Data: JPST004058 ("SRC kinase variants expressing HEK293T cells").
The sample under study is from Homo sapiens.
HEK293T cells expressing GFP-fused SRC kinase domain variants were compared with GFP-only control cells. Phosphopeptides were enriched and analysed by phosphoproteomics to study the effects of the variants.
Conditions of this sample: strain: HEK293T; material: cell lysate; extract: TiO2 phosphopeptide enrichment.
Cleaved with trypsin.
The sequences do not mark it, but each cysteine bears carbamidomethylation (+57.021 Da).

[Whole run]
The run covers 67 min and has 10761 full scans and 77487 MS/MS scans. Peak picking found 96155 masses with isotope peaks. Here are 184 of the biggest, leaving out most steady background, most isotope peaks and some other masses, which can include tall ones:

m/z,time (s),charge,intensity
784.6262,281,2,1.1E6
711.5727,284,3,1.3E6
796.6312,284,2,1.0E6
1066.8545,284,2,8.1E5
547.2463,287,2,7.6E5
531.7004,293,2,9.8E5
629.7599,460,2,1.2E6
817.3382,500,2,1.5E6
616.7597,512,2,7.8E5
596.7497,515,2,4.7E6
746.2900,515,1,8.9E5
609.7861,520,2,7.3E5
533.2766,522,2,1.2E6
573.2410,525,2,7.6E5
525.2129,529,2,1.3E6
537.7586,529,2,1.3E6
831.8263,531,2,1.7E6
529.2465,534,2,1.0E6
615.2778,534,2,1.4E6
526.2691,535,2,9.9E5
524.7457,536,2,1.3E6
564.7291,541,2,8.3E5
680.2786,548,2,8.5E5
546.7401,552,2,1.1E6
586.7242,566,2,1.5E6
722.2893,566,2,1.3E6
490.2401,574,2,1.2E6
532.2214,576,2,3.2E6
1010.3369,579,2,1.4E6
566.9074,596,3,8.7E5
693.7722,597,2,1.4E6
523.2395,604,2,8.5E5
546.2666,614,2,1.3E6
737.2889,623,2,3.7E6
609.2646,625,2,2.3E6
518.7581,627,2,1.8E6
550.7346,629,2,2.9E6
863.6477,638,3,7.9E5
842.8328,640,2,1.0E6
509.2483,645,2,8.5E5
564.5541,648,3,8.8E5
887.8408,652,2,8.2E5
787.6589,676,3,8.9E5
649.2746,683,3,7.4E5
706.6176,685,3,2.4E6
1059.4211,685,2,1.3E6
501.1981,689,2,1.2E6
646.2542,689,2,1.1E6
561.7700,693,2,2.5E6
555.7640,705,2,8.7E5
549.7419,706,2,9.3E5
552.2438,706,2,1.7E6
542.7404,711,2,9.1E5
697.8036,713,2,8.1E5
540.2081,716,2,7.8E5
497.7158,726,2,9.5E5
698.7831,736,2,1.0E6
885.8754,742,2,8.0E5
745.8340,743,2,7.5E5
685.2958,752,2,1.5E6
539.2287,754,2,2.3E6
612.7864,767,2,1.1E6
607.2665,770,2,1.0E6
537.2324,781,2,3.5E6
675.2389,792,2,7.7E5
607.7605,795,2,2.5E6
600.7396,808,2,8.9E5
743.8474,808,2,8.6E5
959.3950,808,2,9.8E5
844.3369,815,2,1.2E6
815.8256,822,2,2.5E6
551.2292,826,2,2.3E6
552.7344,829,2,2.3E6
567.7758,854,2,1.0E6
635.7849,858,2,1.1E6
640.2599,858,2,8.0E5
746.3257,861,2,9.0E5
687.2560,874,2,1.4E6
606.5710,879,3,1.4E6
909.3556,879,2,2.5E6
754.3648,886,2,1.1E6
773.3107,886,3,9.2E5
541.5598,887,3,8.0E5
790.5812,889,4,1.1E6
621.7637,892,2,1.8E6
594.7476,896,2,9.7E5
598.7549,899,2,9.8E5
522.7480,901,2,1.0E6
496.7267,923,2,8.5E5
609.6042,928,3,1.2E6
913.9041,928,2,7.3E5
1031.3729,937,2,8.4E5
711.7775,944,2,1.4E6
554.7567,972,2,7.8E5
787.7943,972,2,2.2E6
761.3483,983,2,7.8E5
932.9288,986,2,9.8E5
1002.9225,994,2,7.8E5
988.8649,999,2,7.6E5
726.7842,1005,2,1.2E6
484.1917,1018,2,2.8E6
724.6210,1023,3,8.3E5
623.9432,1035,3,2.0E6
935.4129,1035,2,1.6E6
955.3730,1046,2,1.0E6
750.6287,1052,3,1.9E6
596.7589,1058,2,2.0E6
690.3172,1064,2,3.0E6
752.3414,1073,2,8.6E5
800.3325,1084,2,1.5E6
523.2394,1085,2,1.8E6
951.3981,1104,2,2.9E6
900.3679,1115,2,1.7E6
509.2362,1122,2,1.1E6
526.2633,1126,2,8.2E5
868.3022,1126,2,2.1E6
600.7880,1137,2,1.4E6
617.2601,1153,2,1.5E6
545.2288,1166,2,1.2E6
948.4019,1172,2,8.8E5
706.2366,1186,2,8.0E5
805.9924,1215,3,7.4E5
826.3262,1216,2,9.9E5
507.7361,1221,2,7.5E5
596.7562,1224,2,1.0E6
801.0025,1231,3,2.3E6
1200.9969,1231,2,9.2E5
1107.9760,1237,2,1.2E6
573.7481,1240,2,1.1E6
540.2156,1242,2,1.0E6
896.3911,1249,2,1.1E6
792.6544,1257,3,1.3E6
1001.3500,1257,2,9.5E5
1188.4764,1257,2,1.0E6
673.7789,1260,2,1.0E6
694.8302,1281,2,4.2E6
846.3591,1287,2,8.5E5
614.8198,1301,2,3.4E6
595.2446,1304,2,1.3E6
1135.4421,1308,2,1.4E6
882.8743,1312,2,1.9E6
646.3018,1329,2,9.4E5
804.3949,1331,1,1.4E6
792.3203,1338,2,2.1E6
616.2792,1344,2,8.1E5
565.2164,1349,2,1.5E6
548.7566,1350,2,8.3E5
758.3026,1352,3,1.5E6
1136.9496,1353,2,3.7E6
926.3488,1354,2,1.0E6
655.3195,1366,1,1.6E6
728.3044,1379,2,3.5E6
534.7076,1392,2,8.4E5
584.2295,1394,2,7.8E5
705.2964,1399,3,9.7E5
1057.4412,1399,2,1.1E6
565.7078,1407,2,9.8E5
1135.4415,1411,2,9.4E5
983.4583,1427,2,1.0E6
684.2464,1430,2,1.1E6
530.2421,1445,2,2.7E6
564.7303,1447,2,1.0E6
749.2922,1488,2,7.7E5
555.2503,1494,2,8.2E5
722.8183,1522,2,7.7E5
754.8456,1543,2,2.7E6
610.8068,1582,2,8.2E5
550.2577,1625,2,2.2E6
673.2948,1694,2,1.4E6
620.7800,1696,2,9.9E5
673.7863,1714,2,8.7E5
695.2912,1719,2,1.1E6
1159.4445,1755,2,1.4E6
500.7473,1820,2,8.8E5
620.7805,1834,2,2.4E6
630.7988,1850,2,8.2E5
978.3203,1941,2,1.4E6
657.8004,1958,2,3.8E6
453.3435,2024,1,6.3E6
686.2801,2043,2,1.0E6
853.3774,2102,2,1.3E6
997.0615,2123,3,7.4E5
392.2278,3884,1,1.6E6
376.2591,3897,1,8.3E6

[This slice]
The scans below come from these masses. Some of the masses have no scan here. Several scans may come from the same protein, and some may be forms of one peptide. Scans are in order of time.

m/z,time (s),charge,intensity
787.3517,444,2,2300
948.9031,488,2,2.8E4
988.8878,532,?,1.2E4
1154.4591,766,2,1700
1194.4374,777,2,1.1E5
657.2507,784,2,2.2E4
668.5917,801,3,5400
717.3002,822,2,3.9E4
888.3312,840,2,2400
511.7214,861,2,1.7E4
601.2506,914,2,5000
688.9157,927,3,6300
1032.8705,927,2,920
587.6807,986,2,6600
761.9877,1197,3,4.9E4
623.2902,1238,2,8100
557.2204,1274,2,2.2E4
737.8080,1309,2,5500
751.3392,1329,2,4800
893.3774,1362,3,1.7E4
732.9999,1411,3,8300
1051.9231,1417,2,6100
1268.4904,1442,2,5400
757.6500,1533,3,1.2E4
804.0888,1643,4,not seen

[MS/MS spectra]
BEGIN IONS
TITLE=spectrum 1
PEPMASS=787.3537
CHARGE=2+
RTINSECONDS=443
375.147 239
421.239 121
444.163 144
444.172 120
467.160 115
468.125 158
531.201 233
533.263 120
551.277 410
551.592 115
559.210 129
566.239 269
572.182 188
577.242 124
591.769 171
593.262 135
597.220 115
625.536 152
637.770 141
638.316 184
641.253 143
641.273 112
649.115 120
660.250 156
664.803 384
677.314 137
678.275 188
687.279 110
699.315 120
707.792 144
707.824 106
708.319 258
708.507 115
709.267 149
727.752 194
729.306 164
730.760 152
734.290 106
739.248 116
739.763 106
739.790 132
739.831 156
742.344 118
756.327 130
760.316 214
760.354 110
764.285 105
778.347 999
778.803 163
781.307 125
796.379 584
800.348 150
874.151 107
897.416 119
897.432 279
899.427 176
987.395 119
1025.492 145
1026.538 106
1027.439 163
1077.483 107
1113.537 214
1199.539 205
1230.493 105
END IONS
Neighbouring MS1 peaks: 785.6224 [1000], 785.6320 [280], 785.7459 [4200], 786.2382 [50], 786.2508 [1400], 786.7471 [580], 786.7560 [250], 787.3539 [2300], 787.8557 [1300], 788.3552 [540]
Potential peptides:
1. TGSESSQTGTSTTSSR [secure, 99%]
Source protein: Eukaryotic translation initiation factor 4B (EIF4B, P23588)
Annotated peaks: 551.277 -> y5, 638.316 -> y6, 796.379 -> y8, 897.432 -> y9, 1025.492 -> y10, 1199.539 -> y12, 664.803 -> y13^2, 708.319 -> y14^2, 375.147 -> b4, 533.263 -> y5-H2O, 591.769 -> y12-NH3^2, 699.315 -> y14-H2O^2, 444.172 -> b5-H2O, 531.201 -> b6-H2O, 660.250 -> b7-NH3, 760.316 -> b8-H2O, 778.347 -> parent-H2O^2

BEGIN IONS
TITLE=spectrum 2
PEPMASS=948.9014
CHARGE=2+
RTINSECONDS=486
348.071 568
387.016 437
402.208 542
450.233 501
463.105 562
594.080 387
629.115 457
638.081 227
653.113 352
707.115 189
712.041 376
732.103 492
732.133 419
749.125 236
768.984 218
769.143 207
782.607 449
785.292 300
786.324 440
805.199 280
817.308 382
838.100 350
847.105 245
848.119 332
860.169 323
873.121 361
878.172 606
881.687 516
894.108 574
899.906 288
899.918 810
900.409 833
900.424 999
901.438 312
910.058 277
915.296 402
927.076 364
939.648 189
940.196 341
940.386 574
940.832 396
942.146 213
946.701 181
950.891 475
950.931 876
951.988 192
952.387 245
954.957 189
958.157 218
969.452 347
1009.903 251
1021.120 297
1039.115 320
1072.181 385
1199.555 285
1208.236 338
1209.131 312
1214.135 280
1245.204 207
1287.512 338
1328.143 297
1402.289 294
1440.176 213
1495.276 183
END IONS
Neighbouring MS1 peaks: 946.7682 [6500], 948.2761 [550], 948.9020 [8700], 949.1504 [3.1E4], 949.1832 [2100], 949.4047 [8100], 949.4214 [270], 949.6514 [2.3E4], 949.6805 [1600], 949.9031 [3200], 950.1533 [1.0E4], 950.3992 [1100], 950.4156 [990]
Potential peptides:
1. S[Phospho]RTGSESSQTGTSTTSSR [outside chance, 25%]
2. SRTGS[Phospho]ESSQTGTSTTSSR [outside chance, 25%]
3. SRT[Phospho]GSESSQTGTSTTSSR [outside chance, 10%]
Source protein: Eukaryotic translation initiation factor 4B (EIF4B, P23588), if the peptide is right
Annotated peaks (top candidate): 450.233 -> y4, 1199.555 -> y12, 785.292 -> b7, 899.906 -> parent-H3PO4^2, 940.386 -> parent-NH3^2

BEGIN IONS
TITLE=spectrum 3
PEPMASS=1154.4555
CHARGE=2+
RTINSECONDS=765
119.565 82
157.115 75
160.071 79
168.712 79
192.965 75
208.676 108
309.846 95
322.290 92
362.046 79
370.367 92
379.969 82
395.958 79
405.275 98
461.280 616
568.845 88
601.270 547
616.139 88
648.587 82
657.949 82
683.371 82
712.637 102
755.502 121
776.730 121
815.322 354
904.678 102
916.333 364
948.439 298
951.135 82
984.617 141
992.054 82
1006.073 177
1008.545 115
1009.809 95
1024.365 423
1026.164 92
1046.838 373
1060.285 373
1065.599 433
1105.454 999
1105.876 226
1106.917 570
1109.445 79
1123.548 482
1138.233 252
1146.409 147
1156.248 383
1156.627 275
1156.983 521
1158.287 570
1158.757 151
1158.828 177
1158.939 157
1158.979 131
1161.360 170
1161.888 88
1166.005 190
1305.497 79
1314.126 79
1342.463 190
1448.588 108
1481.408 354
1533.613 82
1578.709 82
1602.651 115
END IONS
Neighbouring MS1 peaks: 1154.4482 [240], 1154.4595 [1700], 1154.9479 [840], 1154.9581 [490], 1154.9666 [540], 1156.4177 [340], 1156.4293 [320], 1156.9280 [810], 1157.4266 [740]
Potential peptides:
1. T[Phospho]GVTSTSDSEEEGDDQEGEKK [outside chance, 35%]
2. TGVTSTSDS[Phospho]EEEGDDQEGEKK [outside chance, 10%]
Source protein: PC4 and SFRS1-interacting protein (PSIP1, O75475), if the peptide is right
Annotated peaks (top candidate): 461.280 -> y4, 948.439 -> y8, 916.333 -> b9, 1342.463 -> b13-H2O, 1105.454 -> parent-H3PO4^2

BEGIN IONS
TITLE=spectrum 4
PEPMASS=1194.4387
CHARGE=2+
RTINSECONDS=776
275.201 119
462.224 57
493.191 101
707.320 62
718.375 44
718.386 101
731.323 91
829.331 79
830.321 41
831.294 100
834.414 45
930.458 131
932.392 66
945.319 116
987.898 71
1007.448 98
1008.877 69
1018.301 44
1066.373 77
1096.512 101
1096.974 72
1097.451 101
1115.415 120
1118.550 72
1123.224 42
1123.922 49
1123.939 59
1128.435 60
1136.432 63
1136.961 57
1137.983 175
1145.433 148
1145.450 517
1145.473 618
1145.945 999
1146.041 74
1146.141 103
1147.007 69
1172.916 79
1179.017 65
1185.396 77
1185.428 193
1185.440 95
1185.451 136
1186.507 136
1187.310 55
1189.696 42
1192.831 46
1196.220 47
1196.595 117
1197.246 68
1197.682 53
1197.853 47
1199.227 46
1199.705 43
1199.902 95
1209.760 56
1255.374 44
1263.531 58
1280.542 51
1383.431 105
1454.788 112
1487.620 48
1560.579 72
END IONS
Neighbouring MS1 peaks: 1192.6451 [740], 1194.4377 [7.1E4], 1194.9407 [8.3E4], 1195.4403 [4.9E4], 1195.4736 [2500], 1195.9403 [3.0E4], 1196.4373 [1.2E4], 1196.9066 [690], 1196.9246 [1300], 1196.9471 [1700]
Potential peptides:
1. T[Phospho]GVTSTSDS[Phospho]EEEGDDQEGEKK [outside chance, 30%]
2. TGVTSTS[Phospho]DS[Phospho]EEEGDDQEGEKK [outside chance, 5%]
Source protein: PC4 and SFRS1-interacting protein (PSIP1, O75475), if the peptide is right
Annotated peaks (top candidate): 718.375 -> y6, 1263.531 -> y11, 1383.431 -> b12, 731.323 -> b8-H3PO4, 1145.450 -> parent-H3PO4^2, 1185.428 -> parent-H2O^2, 1145.945 -> parent-H3PO4^2+i

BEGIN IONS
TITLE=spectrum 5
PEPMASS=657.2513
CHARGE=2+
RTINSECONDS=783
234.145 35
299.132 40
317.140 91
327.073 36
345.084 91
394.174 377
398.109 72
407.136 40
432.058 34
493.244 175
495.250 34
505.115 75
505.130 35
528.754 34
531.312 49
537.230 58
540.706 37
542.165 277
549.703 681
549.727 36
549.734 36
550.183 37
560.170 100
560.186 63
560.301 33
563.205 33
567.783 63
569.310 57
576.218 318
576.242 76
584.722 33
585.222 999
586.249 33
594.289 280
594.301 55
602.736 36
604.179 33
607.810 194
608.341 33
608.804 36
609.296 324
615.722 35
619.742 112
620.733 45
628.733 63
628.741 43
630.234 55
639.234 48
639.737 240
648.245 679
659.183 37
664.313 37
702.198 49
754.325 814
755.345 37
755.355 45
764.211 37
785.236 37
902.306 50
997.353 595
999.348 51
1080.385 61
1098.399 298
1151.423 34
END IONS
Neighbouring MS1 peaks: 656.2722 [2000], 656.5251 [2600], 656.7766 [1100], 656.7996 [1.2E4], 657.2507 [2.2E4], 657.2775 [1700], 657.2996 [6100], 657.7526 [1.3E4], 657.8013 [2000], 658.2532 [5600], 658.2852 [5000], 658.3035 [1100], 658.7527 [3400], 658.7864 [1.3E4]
Potential peptides:
1. GSATY[Phospho]CTVCSK [secure, 99%]
Source protein: Cytoplasmic 60S subunit biogenesis factor ZNF622 (ZNF622, Q969S3)
Annotated peaks: 234.145 -> y2, 394.174 -> y3, 493.244 -> y4, 594.289 -> y5, 754.325 -> y6, 997.353 -> y7, 1098.399 -> y8, 549.703 -> y8^2, 585.222 -> y9^2, 628.741 -> y10^2, 317.140 -> b4, 560.170 -> b5, 1080.385 -> y8-H2O, 540.706 -> y8-H2O^2, 1151.423 -> y9-H2O, 576.218 -> y9-H2O^2, 619.742 -> y10-H2O^2, 299.132 -> b4-H2O, 542.165 -> b5-H2O, 702.198 -> b6-H2O, 902.306 -> b8-H2O, 648.245 -> parent-H2O^2, 327.073 -> internal TY[Phospho]-H2O, 345.084 -> internal TY[Phospho], 505.115 -> internal TY[Phospho]C, 604.179 -> internal Y[Phospho]CTV

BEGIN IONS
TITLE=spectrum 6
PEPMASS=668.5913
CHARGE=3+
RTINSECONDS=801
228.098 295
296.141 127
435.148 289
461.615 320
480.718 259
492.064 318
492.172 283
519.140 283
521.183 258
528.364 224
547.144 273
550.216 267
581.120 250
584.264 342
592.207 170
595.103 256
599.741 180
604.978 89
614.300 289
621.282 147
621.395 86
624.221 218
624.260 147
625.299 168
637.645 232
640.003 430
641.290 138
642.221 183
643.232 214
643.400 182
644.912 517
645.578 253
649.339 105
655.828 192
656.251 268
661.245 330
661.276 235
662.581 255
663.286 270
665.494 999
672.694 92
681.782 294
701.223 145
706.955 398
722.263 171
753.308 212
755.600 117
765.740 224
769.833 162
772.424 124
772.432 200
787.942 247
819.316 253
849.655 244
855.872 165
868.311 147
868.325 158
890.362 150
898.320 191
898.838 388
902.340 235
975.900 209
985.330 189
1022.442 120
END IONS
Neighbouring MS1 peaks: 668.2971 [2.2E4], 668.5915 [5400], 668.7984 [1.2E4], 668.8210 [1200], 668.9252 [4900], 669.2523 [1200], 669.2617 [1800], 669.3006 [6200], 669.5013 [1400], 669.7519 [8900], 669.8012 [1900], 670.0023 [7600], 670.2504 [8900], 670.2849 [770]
Potential peptides:
1. AHSGECPY[Phospho]VCDQCGKR [probable, 90%]
Source protein: Zinc finger protein 689 (ZNF689, Q96CS4)
Annotated peaks: 1022.442 -> y8, 681.782 -> y10^2, 898.320 -> y14^2, 296.141 -> b3, 642.221 -> b6, 624.221 -> b6-H2O, 662.581 -> parent-H2O^3

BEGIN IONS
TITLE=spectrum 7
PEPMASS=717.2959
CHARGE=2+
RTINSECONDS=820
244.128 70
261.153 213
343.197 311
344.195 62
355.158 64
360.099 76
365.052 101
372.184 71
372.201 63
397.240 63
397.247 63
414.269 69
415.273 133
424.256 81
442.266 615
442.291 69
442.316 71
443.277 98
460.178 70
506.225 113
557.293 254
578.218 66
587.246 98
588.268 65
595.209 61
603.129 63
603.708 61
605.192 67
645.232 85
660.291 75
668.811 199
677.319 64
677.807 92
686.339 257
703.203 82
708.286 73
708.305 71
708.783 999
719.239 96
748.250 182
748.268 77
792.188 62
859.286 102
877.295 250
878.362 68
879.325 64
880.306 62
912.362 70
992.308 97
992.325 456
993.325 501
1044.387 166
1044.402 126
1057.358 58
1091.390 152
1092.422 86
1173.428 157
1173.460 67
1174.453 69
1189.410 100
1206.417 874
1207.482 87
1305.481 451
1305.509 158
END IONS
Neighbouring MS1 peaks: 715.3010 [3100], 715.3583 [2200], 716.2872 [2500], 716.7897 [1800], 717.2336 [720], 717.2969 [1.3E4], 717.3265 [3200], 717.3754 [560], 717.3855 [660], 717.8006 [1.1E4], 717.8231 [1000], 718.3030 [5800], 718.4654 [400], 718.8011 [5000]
Potential peptides:
1. KVDVDEY[Phospho]DENK [secure, 99%]
Source protein: Actin-related protein 2/3 complex subunit 5 (ARPC5, O15511)
Annotated peaks: 261.153 -> y2, 748.250 -> y5, 877.295 -> y6, 992.325 -> y7, 1091.390 -> y8, 1206.417 -> y9, 603.708 -> y9^2, 1305.481 -> y10, 343.197 -> b3, 442.266 -> b4, 557.293 -> b5, 686.339 -> b6, 1044.387 -> b8, 1173.428 -> b9, 244.128 -> y2-NH3, 372.184 -> y3-H2O, 859.286 -> y6-H2O, 595.209 -> y9-NH3^2, 424.256 -> b4-H2O, 578.218 -> b9-H2O^2, 414.269 -> a4, 708.286 -> parent-H2O^2, 708.783 -> parent-NH3^2, 603.129 -> internal DEY[Phospho]D, 993.325 -> y7+i

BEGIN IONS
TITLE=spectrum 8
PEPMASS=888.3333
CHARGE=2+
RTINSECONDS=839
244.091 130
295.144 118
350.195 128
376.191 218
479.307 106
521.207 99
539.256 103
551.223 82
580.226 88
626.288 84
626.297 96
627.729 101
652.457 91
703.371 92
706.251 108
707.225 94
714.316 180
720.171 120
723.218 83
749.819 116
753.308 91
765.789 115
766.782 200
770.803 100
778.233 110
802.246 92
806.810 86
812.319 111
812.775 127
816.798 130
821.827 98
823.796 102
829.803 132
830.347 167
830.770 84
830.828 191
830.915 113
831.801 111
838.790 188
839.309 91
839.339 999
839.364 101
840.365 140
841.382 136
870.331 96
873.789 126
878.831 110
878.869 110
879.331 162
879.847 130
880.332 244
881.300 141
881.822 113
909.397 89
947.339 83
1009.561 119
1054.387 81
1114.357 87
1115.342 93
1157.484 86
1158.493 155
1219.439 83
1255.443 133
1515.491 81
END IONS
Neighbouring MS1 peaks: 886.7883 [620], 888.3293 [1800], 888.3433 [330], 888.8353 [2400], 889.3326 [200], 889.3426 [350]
Potential peptides:
1. NQGGYGGSSSS[Phospho]SSYGSGR with an M+1 precursor [favoured, 80%]
Source protein: Heterogeneous nuclear ribonucleoprotein A1 (HNRNPA1, P09651) (or a close relative), if the peptide is right
Annotated peaks: 376.191 -> y4, 539.256 -> y5, 626.288 -> y6, 880.332 -> y8, 1054.387 -> y10, 1255.443 -> y13, 766.782 -> y16^2, 830.828 -> y17^2, 1157.484 -> y13-H3PO4, 878.831 -> parent-H2O^2, 879.331 -> parent-NH3^2, 1158.493 -> y13-H3PO4+i

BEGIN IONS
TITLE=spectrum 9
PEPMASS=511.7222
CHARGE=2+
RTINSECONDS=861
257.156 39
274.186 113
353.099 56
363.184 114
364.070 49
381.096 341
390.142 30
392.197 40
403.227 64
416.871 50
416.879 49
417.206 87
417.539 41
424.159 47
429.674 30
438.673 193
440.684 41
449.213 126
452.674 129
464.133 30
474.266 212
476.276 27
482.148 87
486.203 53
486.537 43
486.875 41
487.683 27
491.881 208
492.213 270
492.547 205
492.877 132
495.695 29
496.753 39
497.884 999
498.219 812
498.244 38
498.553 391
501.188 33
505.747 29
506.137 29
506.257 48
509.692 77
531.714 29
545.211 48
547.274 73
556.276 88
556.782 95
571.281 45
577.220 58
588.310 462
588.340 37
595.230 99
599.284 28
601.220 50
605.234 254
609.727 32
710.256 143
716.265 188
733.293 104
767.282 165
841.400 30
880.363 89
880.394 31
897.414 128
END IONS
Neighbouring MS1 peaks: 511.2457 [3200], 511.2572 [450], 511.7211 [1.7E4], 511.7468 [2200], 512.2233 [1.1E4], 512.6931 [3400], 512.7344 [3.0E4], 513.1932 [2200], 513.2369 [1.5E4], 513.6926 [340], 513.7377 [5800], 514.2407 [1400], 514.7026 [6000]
Potential peptides:
1. AAFQSQY[Phospho]K [probable, 90%]
Source protein: ATP-dependent RNA helicase DDX42 (DDX42, Q86XP3)
Annotated peaks: 390.142 -> y2, 605.234 -> y4, 733.293 -> y5, 880.363 -> y6, 440.684 -> y6^2, 716.265 -> y5-NH3

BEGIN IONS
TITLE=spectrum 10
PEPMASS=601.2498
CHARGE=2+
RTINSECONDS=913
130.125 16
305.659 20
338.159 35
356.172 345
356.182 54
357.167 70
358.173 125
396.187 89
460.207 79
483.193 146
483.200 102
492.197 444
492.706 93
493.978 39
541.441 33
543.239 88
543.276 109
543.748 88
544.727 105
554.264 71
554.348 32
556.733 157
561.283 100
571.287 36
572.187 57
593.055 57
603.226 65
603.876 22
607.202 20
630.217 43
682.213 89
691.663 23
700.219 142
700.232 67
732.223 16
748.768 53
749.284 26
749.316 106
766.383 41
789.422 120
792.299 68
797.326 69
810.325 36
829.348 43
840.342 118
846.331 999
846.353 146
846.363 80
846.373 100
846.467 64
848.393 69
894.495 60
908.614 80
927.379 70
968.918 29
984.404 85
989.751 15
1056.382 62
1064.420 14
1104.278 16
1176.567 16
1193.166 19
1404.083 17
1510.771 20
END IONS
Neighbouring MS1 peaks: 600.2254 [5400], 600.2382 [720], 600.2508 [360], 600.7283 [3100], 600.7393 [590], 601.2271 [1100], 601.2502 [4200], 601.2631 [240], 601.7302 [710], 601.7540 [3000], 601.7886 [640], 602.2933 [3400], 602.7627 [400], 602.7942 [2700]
Potential peptides:
1. AFHPTY[Phospho]EEK [probable, 95%]
Source protein: Golgi resident protein GCP60 (ACBD3, Q9H3P7)
Annotated peaks: 749.284 -> y5, 846.331 -> y6, 492.197 -> y7^2, 356.172 -> b3, 554.264 -> b5, 630.217 -> y4-H2O, 483.193 -> y7-H2O^2, 556.733 -> y8-H2O^2, 338.159 -> b3-H2O, 700.219 -> internal PTY[Phospho]EE

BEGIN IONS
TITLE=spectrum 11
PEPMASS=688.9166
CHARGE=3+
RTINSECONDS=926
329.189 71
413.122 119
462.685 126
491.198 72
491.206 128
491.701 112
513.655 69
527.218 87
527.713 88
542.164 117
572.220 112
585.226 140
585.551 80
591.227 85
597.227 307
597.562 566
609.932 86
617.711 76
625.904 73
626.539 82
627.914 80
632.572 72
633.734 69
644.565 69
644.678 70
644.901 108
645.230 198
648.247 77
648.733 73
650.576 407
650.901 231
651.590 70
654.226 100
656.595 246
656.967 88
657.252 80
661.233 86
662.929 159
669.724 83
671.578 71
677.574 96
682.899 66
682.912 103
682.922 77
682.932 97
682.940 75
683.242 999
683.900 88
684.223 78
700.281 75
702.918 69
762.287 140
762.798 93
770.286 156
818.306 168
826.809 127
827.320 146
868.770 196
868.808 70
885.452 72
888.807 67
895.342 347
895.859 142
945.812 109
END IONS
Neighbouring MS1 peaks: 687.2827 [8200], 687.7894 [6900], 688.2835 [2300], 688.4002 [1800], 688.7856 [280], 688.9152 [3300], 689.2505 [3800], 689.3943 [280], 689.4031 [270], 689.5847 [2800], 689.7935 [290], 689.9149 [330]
Potential peptides:
1. DCHEEVY[Phospho]AGSHQY[Phospho]PGR [secure, 98%]
Source protein: Golgi resident protein GCP60 (ACBD3, Q9H3P7)
Annotated peaks: 329.189 -> y3, 572.220 -> y4, 700.281 -> y5, 462.685 -> y7^2, 491.198 -> y8^2, 762.287 -> y12^2, 826.809 -> y13^2, 895.342 -> y14^2, 597.227 -> y14^3, 413.122 -> b3, 542.164 -> b4, 770.286 -> b6, 868.770 -> b13^2, 945.812 -> b15^2, 818.306 -> y13-NH3^2, 682.912 -> parent-H2O^3, 597.562 -> y14^3+i

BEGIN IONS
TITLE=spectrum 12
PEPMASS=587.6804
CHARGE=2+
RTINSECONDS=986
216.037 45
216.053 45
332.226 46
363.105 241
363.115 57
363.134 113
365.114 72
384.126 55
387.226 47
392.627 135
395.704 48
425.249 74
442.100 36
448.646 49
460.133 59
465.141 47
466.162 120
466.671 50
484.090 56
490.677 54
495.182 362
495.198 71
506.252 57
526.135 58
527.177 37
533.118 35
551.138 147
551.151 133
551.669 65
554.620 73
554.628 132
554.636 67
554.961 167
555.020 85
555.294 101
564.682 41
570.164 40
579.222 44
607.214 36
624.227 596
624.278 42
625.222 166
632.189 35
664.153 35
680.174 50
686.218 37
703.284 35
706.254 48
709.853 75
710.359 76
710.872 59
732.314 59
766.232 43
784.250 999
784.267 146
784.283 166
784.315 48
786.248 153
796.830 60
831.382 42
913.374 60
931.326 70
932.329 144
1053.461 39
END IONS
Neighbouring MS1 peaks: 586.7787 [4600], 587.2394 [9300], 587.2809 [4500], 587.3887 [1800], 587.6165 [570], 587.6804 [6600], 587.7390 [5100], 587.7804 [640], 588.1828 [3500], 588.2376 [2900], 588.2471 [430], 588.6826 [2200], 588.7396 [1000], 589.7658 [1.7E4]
Potential peptides:
1. Y[Phospho]FCECCR [secure, 99%]
Source protein: NEDD8 ultimate buster 1 (NUB1, Q9Y5A7)
Annotated peaks: 495.182 -> y3, 624.227 -> y4, 784.250 -> y5, 392.627 -> y5^2, 931.326 -> y6, 466.162 -> y6^2, 551.138 -> b3, 680.174 -> b4, 766.232 -> y5-H2O, 533.118 -> b3-H2O, 363.115 -> a2

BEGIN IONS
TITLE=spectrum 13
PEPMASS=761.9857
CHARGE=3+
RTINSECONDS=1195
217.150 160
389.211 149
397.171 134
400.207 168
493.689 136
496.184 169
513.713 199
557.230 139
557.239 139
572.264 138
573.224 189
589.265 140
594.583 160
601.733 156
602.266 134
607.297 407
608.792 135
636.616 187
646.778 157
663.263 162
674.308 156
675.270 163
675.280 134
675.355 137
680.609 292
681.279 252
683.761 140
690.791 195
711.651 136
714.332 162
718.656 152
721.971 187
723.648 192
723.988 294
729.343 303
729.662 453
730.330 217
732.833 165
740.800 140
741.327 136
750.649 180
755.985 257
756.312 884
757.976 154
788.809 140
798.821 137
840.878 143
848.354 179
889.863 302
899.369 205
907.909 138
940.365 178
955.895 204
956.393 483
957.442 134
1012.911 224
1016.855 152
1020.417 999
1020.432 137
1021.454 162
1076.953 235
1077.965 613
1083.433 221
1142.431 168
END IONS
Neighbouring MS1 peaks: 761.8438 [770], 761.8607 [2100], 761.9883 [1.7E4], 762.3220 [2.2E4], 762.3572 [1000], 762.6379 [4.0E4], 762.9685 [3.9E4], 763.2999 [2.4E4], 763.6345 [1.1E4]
Potential peptides:
1. MLENTDNSSPSTEHS[Phospho]QGLEK [favoured, 70%]
2. MLENTDNSSPS[Phospho]TEHSQGLEK [outside chance, 10%]
Source protein: Zinc finger CCCH-type antiviral protein 1-like (ZC3HAV1L, Q96H79), if the peptide is right
Annotated peaks (top candidate): 741.327 -> y6, 646.778 -> y11^2, 848.354 -> y15^2, 955.895 -> y17^2, 1020.417 -> y18^2, 680.609 -> y18^3, 1076.953 -> y19^2, 589.265 -> b5, 681.279 -> y12-H2O^2, 889.863 -> y16-H2O^2, 899.369 -> b17-H3PO4^2, 1020.432 -> b19-H3PO4^2, 755.985 -> parent-H2O^3, 756.312 -> parent-NH3^3

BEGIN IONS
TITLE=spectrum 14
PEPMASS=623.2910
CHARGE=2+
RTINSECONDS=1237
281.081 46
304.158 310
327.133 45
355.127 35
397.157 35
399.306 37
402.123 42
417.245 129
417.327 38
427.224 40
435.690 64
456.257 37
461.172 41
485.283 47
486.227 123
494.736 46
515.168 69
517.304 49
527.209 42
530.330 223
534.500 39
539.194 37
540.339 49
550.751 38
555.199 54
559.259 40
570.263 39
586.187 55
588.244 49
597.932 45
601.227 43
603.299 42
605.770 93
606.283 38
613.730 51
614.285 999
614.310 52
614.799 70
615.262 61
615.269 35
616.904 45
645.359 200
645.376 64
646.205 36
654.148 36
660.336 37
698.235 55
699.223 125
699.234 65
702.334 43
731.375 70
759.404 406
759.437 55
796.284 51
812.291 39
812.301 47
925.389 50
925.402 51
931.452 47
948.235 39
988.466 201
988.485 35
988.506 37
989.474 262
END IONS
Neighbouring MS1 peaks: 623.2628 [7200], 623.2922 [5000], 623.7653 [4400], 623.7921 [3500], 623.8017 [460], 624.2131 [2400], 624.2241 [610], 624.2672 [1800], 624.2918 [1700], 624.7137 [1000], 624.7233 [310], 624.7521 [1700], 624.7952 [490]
Potential peptides:
1. QEGGDNDLIER [secure, 99%]
Source protein: Adenylosuccinate lyase (ADSL, P30566)
Annotated peaks: 304.158 -> y2, 417.245 -> y3, 530.330 -> y4, 645.359 -> y5, 759.404 -> y6, 931.452 -> y8, 988.466 -> y9, 494.736 -> y9^2, 559.259 -> y10^2, 601.227 -> b6, 486.227 -> y9-NH3^2, 550.751 -> y10-NH3^2, 355.127 -> b4-NH3, 698.235 -> b7-H2O, 699.223 -> b7-NH3, 812.301 -> b8-NH3, 925.389 -> b9-NH3, 614.285 -> parent-H2O^2, 402.123 -> internal GDND

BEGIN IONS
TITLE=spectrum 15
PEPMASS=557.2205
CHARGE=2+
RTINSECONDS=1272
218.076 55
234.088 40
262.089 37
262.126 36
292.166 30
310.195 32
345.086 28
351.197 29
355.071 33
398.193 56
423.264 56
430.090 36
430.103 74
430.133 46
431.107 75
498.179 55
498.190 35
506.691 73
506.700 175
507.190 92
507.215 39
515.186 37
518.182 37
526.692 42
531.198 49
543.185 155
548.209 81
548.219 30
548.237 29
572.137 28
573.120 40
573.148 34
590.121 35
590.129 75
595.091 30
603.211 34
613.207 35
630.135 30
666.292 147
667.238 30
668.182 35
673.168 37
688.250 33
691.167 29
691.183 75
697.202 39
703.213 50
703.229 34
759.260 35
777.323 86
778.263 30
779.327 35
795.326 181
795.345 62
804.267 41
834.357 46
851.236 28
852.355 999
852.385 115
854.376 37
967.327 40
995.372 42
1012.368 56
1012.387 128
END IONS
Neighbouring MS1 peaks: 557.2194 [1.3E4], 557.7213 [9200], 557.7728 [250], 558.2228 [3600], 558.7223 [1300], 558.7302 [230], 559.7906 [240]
Potential peptides:
1. TCGEY[Phospho]IYK [secure, 99%]
Source protein: Splicing factor YJU2 (YJU2, Q9BW85)
Annotated peaks: 423.264 -> y3, 666.292 -> y4, 795.326 -> y5, 852.355 -> y6, 1012.387 -> y7, 506.700 -> y7^2, 262.089 -> b2, 691.183 -> b5, 804.267 -> b6, 967.327 -> b7, 292.166 -> y2-H2O, 777.323 -> y5-H2O, 834.357 -> y6-H2O, 995.372 -> y7-NH3, 498.179 -> y7-NH3^2, 430.133 -> b4-H2O, 673.168 -> b5-H2O, 234.088 -> a2, 548.219 -> parent-H2O^2, 430.103 -> internal GEY[Phospho], 543.185 -> internal GEY[Phospho]I

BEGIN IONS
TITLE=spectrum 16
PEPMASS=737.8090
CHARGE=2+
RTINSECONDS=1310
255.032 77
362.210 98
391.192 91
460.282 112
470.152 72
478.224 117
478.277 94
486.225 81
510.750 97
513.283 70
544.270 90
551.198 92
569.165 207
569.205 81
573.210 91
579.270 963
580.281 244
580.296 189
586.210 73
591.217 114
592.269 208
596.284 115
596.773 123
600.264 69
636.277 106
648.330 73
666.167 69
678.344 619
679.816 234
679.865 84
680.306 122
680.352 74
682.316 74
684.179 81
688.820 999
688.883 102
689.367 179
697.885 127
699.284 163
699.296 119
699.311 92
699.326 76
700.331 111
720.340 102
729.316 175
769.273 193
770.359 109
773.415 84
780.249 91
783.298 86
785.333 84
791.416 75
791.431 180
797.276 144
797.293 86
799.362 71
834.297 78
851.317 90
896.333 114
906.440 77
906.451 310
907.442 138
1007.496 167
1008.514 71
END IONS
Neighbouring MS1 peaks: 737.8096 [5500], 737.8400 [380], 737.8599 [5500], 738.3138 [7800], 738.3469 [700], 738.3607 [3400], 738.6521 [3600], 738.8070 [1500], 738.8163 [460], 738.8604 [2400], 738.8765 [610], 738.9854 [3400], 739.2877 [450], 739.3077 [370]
Potential peptides:
1. ANS[Phospho]DTDLVTSESR [secure, 98%]
Source protein: E3 ubiquitin-protein ligase HECW2 (HECW2, Q9P2P5)
Annotated peaks: 391.192 -> y3, 478.224 -> y4, 579.270 -> y5, 678.344 -> y6, 791.431 -> y7, 906.451 -> y8, 1007.496 -> y9, 569.165 -> b5, 684.179 -> b6, 797.276 -> b7, 896.333 -> b8, 773.415 -> y7-H2O, 596.284 -> y11-H3PO4^2, 586.210 -> b6-H3PO4, 666.167 -> b6-H2O, 699.296 -> b7-H3PO4, 780.249 -> b7-NH3, 769.273 -> a7, 688.820 -> parent-H3PO4^2

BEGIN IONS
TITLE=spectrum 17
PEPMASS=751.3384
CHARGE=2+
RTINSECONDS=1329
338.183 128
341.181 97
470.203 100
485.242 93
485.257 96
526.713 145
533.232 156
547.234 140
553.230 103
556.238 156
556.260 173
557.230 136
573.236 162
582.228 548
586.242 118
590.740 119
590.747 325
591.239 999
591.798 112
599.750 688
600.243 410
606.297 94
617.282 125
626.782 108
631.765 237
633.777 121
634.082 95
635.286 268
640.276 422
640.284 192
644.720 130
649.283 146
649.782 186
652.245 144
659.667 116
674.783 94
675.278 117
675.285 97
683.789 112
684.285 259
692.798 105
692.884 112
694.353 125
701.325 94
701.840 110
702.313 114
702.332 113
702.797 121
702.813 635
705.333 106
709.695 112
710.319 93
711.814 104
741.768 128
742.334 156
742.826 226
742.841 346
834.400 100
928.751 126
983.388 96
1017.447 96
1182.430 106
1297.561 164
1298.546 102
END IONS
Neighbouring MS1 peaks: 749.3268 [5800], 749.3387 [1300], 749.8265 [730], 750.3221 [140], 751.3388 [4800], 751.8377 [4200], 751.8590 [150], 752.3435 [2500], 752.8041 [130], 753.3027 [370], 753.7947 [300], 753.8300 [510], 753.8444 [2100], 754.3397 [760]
Potential peptides:
1. QAERPASY[Phospho]QSVSV [probable, 90%]
2. QAERPAS[Phospho]YQSVSV [outside chance, 5%]
Source protein: Serine racemase (SRR, Q9GZT4)
Annotated peaks (top candidate): 1017.447 -> y9, 485.242 -> b4, 983.388 -> b8, 556.238 -> b9^2, 599.750 -> b10^2, 1297.561 -> b11, 649.283 -> b11^2, 692.798 -> b12^2, 547.234 -> b9-H2O^2, 590.740 -> b10-H2O^2, 591.239 -> b10-NH3^2, 640.276 -> b11-H2O^2, 683.789 -> b12-H2O^2, 684.285 -> b12-NH3^2, 742.334 -> parent-H2O^2, 742.826 -> parent-NH3^2, 649.782 -> b11^2+i

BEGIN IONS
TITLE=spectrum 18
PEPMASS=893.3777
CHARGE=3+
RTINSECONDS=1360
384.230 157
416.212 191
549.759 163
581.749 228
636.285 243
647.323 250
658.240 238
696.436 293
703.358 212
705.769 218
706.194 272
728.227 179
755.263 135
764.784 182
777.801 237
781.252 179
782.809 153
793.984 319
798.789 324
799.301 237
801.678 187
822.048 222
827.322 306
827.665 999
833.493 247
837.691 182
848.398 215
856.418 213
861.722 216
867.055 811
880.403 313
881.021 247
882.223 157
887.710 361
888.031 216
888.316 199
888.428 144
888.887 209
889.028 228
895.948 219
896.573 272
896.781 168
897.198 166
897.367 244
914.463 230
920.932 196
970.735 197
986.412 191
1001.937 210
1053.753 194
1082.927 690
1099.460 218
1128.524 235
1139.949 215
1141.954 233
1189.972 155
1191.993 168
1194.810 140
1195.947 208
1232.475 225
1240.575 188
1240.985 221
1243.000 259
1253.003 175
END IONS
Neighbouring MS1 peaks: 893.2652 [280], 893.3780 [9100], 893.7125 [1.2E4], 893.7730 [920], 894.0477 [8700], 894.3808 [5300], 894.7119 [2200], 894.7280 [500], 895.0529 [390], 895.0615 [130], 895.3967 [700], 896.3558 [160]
Potential peptides: none found

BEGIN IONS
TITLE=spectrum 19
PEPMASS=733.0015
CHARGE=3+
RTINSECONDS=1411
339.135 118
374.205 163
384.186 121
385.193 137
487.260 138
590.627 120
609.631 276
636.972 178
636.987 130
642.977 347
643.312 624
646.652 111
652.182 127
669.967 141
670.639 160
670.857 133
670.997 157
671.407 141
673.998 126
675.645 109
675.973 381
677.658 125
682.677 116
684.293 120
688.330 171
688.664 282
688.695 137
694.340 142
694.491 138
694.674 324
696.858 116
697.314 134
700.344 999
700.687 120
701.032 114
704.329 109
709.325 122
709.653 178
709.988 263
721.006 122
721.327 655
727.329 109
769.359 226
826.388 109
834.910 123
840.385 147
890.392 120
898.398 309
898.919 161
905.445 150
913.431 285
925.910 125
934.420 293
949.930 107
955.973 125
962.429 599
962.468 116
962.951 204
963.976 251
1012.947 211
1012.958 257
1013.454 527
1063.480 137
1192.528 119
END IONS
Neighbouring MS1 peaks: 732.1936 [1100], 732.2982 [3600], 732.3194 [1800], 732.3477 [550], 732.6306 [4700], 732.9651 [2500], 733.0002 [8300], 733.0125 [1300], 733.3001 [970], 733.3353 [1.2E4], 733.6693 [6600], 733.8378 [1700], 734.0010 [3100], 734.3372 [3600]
Potential peptides:
1. ATTGAEETLMHDQVKPS[Phospho]SSK [uncertain, 40%]
2. ATTGAEETLMHDQVKPSSS[Phospho]K [outside chance, 25%]
3. ATTGAEETLMHDQVKPSS[Phospho]SK [outside chance, 25%]
Source protein: Dual E2 ubiquitin-conjugating enzyme/E3 ubiquitin-protein ligase BIRC6 (BIRC6, Q9NR09)
Annotated peaks (top candidate): 1192.528 -> y10, 769.359 -> y13^2, 898.398 -> y15^2, 962.429 -> y17^2, 1012.958 -> y18^2, 1063.480 -> y19^2, 709.325 -> y19^3, 913.431 -> y17-H3PO4^2, 963.976 -> y18-H3PO4^2, 384.186 -> b5-H2O, 684.293 -> b13-H2O^2, 700.344 -> parent-H3PO4^3, 727.329 -> parent-NH3^3, 709.653 -> y19^3+i, 709.988 -> y19^3+2i, 1013.454 -> y18^2+i

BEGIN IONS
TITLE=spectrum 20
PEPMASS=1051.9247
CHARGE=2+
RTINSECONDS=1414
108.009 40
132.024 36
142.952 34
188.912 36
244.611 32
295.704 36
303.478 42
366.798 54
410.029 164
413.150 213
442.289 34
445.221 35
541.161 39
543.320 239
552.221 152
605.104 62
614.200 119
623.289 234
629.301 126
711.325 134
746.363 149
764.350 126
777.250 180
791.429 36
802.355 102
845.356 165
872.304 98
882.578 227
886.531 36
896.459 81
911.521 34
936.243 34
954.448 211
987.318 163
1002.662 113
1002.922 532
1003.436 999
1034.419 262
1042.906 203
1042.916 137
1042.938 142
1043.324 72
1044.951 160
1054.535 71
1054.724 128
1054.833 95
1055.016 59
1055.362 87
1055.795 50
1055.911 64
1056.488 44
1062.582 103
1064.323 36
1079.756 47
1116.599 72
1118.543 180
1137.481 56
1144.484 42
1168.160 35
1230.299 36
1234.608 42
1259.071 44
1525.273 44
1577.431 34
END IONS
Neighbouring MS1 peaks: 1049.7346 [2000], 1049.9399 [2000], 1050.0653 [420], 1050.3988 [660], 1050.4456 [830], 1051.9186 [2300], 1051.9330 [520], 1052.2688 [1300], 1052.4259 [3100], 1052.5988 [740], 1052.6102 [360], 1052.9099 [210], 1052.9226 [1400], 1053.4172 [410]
Potential peptides:
1. [Acetyl]-AAGGDHGS[Phospho]PDSYRS[Phospho]PLASR [outside chance, 35%]
2. [Acetyl]-AAGGDHGSPDSY[Phospho]RS[Phospho]PLASR [outside chance, 10%]
3. [Acetyl]-AAGGDHGS[Phospho]PDSY[Phospho]RSPLASR [outside chance, 5%]
Source protein: Adenylosuccinate lyase (ADSL, P30566), if the peptide is right
Annotated peaks (top candidate): 543.320 -> y5, 845.356 -> y14^2, 872.304 -> b9, 987.318 -> b10, 1002.922 -> parent-H3PO4^2, 1042.916 -> parent-H2O^2

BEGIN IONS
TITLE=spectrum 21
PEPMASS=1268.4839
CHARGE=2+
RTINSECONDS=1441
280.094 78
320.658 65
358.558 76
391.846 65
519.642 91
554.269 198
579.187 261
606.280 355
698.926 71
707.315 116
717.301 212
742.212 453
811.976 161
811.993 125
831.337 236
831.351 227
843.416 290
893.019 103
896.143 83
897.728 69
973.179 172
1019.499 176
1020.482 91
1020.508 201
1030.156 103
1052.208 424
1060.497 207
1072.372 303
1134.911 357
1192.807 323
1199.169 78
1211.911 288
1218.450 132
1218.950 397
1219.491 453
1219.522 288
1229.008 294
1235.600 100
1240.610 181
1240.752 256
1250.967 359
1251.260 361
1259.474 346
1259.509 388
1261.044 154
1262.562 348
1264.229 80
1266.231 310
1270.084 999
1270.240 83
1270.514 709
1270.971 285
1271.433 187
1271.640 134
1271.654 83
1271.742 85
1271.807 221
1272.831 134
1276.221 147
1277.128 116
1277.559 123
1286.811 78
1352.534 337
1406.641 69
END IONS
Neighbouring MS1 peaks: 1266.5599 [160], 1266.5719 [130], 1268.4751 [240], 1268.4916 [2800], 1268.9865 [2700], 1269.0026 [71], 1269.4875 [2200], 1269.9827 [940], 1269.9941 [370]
Potential peptides:
1. GNNNVMSNY[Phospho]EAY[Phospho]KPSTGAMGDR [uncertain, 40%]
2. GNNNVMSNYEAY[Phospho]KPS[Phospho]TGAMGDR [outside chance, 10%]
3. GNNNVMSNY[Phospho]EAYKPS[Phospho]TGAMGDR [outside chance, 5%]
Source protein: ATP-dependent RNA helicase DDX42 (DDX42, Q86XP3), if the peptide is right
Annotated peaks (top candidate): 707.315 -> y7, 1019.499 -> y10, 717.301 -> b7, 831.337 -> b8, 1219.491 -> parent-H3PO4^2, 1259.474 -> parent-H2O^2, 1020.508 -> y10+i

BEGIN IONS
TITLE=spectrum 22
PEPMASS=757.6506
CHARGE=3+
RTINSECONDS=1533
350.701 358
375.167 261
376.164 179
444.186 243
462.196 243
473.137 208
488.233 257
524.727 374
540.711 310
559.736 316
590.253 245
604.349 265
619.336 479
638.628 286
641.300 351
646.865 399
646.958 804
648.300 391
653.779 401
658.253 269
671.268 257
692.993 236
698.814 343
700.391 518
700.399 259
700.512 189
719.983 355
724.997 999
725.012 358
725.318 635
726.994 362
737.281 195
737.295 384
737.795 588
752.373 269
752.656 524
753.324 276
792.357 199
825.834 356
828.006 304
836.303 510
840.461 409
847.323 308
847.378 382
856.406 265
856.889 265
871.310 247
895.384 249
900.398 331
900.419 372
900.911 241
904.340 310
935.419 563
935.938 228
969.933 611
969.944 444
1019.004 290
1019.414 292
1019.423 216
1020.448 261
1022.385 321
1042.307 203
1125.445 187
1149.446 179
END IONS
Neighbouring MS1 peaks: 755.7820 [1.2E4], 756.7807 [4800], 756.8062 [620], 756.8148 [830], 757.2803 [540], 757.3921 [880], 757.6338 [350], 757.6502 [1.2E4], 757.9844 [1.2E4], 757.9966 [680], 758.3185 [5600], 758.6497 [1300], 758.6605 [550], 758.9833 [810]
Potential peptides:
1. SFS[Phospho]ASQSTDREGAS[Phospho]PVTEVR [uncertain, 40%]
2. SFS[Phospho]ASQS[Phospho]TDREGASPVTEVR [outside chance, 15%]
3. S[Phospho]FSASQSTDREGAS[Phospho]PVTEVR [outside chance, 15%]
4. SFSAS[Phospho]QSTDREGAS[Phospho]PVTEVR [outside chance, 10%]
Source protein: Zinc finger and BTB domain-containing protein 21 (ZBTB21, Q9ULJ3), if the peptide is right
Annotated peaks (top candidate): 700.399 -> y6, 350.701 -> y6^2, 792.357 -> y14^2, 935.419 -> y17^2, 473.137 -> b4, 840.461 -> y8-H3PO4, 847.378 -> y15-H2O^2, 969.933 -> y18-H3PO4^2, 375.167 -> b4-H3PO4, 462.196 -> b5-H3PO4, 590.253 -> b6-H3PO4, 658.253 -> b12-H2O^2, 653.779 -> b13-H3PO4^2, 737.281 -> b14-H3PO4^2, 724.997 -> parent-H3PO4^3

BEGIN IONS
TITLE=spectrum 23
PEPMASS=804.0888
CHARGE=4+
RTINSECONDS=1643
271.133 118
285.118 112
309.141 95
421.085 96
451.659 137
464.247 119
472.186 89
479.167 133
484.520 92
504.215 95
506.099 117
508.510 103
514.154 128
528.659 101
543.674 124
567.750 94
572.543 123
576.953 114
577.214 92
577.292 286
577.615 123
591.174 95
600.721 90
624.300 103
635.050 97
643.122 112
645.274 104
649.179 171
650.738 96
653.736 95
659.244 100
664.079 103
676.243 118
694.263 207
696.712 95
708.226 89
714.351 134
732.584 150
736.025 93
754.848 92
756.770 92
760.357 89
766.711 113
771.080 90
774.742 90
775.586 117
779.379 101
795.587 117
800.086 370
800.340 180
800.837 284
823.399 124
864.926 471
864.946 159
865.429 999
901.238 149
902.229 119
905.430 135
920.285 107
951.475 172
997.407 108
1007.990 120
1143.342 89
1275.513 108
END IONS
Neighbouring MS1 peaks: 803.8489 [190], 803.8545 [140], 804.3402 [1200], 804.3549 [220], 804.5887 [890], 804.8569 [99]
Potential peptides:
1. S[Phospho]HMSGS[Phospho]PGPGGSNTAPSTPVIGGSDKPGMEEK [outside chance, 35%]
2. SHMS[Phospho]GS[Phospho]PGPGGSNTAPSTPVIGGSDKPGMEEK [outside chance, 15%]
3. S[Phospho]HMS[Phospho]GSPGPGGSNTAPSTPVIGGSDKPGMEEK [outside chance, 10%]
Source protein: Extended synaptotagmin-2 (ESYT2, A0FGR8), if the peptide is right
Annotated peaks (top candidate): 624.300 -> y12^2, 864.926 -> y17^2, 576.953 -> y17^3, 1007.990 -> y20^2, 901.238 -> b8, 649.179 -> b6-H3PO4, 479.167 -> b10-H3PO4^2, 591.174 -> b12-H2O^2, 694.263 -> b15-H3PO4^2

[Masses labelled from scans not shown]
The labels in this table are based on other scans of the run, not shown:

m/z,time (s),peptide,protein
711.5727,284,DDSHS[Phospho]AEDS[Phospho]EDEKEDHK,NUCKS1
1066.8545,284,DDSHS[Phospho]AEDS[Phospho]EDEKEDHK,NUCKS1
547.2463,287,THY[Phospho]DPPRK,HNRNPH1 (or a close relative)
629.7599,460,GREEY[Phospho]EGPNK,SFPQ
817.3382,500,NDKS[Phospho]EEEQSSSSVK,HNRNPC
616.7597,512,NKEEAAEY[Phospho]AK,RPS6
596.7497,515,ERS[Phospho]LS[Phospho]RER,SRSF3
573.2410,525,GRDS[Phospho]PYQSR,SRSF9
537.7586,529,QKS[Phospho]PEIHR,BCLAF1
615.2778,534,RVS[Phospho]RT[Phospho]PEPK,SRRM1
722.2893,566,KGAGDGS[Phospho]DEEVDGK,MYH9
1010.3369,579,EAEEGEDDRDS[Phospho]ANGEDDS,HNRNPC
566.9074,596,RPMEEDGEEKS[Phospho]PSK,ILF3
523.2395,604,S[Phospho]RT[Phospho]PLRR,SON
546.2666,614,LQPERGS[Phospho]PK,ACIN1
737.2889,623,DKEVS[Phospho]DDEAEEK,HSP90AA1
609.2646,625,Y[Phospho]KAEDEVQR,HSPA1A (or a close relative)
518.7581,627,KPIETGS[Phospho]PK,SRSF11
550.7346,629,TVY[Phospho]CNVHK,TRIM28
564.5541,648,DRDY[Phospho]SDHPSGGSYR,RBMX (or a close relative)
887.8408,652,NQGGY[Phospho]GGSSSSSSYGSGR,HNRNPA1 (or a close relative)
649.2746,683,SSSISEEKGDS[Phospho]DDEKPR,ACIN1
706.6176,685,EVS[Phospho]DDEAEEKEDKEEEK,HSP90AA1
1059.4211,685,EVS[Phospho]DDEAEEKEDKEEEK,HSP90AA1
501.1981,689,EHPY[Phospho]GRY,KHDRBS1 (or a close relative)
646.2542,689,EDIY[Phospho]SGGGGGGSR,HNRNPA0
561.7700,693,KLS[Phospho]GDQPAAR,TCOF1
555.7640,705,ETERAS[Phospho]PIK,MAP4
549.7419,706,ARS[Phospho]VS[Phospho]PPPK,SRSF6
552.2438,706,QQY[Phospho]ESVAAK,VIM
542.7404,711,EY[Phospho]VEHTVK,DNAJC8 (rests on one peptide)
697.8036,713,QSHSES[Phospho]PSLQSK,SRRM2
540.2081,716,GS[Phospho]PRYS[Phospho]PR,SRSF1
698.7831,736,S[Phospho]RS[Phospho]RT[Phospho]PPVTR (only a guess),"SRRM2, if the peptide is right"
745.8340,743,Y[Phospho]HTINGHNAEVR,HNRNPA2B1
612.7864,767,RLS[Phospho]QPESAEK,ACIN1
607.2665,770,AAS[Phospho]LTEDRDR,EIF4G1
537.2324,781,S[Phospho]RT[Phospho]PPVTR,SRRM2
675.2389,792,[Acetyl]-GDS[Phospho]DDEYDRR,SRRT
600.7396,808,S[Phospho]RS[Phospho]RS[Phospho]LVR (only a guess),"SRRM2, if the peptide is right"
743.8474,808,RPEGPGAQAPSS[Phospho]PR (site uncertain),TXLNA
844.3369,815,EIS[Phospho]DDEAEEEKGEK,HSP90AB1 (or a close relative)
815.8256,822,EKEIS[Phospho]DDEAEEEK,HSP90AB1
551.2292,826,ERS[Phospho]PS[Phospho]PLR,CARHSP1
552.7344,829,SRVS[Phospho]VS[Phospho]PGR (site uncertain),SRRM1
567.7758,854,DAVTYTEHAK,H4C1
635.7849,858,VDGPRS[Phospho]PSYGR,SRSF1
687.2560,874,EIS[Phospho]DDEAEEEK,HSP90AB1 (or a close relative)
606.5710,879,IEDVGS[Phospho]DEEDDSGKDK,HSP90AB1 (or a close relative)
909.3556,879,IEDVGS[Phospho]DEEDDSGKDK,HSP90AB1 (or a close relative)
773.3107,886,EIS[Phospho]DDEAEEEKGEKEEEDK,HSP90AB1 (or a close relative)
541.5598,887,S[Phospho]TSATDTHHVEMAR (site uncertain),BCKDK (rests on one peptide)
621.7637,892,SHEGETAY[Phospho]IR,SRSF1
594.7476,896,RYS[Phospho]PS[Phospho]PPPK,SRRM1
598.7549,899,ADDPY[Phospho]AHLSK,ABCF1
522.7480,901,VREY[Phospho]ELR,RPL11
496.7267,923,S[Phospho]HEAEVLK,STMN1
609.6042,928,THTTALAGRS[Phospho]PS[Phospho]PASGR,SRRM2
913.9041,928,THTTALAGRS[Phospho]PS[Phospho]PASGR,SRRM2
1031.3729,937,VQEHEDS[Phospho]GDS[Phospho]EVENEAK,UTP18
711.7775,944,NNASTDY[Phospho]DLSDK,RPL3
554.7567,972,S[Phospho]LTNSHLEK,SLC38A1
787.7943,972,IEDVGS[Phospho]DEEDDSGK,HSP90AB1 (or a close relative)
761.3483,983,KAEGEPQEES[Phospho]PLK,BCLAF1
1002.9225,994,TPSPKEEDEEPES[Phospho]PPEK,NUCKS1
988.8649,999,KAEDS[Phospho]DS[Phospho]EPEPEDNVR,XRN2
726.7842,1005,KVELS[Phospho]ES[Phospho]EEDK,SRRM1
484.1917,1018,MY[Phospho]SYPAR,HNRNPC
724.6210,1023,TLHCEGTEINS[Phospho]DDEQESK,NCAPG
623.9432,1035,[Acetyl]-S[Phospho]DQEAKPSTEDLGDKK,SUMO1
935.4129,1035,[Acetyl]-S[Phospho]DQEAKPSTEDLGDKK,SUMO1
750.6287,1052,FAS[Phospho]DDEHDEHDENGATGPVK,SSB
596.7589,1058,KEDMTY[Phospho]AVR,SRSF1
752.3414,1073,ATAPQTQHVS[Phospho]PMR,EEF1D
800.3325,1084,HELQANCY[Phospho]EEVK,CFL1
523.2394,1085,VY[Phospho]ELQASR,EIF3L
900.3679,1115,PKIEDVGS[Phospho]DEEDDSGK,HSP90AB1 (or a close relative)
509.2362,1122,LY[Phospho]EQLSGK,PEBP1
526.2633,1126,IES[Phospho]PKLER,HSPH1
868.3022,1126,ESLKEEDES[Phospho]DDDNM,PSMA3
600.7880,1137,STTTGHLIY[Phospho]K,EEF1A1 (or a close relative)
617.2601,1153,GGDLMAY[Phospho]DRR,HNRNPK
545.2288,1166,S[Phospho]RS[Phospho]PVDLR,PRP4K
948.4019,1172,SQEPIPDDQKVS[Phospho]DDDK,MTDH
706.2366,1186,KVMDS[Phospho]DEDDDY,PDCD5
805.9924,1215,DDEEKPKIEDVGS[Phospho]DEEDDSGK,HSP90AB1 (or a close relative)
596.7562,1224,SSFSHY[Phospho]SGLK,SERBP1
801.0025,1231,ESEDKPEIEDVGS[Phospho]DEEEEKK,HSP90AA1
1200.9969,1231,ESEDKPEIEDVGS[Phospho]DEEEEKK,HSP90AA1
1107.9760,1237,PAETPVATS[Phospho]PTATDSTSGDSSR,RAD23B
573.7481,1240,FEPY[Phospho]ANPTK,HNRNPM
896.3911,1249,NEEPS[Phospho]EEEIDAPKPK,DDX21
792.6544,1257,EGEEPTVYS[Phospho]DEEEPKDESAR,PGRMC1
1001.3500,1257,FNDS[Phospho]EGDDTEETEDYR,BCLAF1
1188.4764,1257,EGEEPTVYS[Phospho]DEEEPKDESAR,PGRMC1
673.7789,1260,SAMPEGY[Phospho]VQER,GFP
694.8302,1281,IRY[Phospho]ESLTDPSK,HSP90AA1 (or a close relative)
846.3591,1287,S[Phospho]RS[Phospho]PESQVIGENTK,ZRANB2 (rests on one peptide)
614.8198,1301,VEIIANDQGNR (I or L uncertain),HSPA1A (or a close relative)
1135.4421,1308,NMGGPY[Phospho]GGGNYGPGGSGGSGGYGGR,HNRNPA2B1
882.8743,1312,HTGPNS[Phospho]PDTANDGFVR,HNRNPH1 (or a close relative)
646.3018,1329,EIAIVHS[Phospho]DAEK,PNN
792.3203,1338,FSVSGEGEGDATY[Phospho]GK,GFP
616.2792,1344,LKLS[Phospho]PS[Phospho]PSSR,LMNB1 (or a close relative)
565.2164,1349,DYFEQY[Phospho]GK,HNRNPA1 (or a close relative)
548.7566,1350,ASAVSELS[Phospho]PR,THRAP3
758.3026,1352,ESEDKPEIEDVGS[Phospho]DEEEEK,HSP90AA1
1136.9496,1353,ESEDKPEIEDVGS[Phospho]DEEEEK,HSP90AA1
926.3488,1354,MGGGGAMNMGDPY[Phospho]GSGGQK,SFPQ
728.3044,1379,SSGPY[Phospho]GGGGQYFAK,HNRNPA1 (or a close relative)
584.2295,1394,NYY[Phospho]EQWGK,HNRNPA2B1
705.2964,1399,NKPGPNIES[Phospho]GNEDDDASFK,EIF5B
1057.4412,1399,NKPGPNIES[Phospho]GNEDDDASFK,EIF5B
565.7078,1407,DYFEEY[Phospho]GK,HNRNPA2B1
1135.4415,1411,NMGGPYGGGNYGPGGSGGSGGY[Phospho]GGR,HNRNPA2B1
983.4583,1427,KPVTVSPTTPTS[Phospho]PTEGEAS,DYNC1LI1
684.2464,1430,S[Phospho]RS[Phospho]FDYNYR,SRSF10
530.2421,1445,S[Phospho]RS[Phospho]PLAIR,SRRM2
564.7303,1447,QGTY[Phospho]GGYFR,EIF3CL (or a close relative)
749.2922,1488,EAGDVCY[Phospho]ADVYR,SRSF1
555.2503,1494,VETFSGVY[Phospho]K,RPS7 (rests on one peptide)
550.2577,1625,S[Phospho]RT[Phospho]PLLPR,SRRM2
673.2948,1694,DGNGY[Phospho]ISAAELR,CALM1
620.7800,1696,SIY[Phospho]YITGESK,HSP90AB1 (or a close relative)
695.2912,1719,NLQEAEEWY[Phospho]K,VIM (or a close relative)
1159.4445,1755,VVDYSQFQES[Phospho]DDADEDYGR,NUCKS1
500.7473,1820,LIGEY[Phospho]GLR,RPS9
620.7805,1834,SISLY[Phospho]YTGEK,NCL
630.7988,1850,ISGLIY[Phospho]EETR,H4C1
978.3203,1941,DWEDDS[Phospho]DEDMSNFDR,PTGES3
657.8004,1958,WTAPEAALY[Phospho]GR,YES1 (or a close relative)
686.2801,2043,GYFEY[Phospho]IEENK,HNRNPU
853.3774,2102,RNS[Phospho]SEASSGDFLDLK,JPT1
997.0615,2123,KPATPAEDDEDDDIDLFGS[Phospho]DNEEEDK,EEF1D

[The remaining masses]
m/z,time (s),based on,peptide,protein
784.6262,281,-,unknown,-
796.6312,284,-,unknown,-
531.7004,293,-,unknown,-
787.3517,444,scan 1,TGSESSQTGTSTTSSR,EIF4B
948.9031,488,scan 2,S[Phospho]RTGSESSQTGTSTTSSR (only a guess),"EIF4B, if the peptide is right"
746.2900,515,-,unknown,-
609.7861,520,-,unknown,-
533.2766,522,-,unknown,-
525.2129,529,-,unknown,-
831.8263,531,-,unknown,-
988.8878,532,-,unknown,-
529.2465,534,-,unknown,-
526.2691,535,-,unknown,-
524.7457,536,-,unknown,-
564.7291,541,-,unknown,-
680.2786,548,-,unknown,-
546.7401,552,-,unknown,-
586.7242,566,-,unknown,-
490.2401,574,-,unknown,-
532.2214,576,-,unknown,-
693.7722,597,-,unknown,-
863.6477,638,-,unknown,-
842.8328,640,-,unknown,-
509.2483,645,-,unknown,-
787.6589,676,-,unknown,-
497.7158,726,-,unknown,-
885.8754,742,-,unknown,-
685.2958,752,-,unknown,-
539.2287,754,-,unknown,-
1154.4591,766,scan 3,T[Phospho]GVTSTSDSEEEGDDQEGEKK (only a guess),"PSIP1, if the peptide is right"
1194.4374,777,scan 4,T[Phospho]GVTSTSDS[Phospho]EEEGDDQEGEKK (only a guess),"PSIP1, if the peptide is right"
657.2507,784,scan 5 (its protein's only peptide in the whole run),GSATY[Phospho]CTVCSK,ZNF622 (rests on one peptide)
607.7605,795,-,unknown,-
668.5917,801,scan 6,AHSGECPY[Phospho]VCDQCGKR,ZNF689
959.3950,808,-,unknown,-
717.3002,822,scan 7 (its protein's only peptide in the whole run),KVDVDEY[Phospho]DENK,ARPC5 (rests on one peptide)
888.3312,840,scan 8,NQGGYGGSSSS[Phospho]SSYGSGR with an M+1 precursor (uncertain),"HNRNPA1 (or a close relative), if the peptide is right"
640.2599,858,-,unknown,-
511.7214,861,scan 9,AAFQSQY[Phospho]K,DDX42
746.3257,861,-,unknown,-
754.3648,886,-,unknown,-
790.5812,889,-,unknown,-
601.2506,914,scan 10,AFHPTY[Phospho]EEK,ACBD3
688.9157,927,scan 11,DCHEEVY[Phospho]AGSHQY[Phospho]PGR,ACBD3
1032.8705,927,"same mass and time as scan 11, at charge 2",DCHEEVY[Phospho]AGSHQY[Phospho]PGR,ACBD3
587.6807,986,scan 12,Y[Phospho]FCECCR,NUB1
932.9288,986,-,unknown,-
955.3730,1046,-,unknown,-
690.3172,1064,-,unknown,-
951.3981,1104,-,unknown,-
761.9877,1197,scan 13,MLENTDNSSPSTEHS[Phospho]QGLEK (uncertain),"ZC3HAV1L, if the peptide is right"
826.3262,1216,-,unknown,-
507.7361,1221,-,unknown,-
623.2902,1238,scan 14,QEGGDNDLIER,ADSL
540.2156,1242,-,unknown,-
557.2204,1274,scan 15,TCGEY[Phospho]IYK,YJU2
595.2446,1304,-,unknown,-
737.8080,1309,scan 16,ANS[Phospho]DTDLVTSESR,HECW2
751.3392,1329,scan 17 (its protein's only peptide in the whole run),QAERPASY[Phospho]QSVSV (site uncertain),SRR (rests on one peptide)
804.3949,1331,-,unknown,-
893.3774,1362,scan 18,unknown,-
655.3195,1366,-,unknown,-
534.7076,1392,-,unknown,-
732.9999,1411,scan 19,ATTGAEETLMHDQVKPS[Phospho]SSK (site uncertain),BIRC6
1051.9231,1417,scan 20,[Acetyl]-AAGGDHGS[Phospho]PDSYRS[Phospho]PLASR (only a guess),"ADSL, if the peptide is right"
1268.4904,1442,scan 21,GNNNVMSNY[Phospho]EAY[Phospho]KPSTGAMGDR (only a guess),"DDX42, if the peptide is right"
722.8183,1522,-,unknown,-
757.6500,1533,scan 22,SFS[Phospho]ASQSTDREGAS[Phospho]PVTEVR (only a guess),"ZBTB21, if the peptide is right"
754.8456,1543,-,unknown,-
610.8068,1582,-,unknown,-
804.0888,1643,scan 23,S[Phospho]HMSGS[Phospho]PGPGGSNTAPSTPVIGGSDKPGMEEK (only a guess),"ESYT2, if the peptide is right"
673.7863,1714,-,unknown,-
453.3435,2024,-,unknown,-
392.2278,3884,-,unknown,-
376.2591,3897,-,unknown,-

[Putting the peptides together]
- Scans 10 and 11: 2 peptides of Golgi resident protein GCP60 (ACBD3, Q9H3P7). These scans cover residues 101-109 and 486-501 of its 528 residues.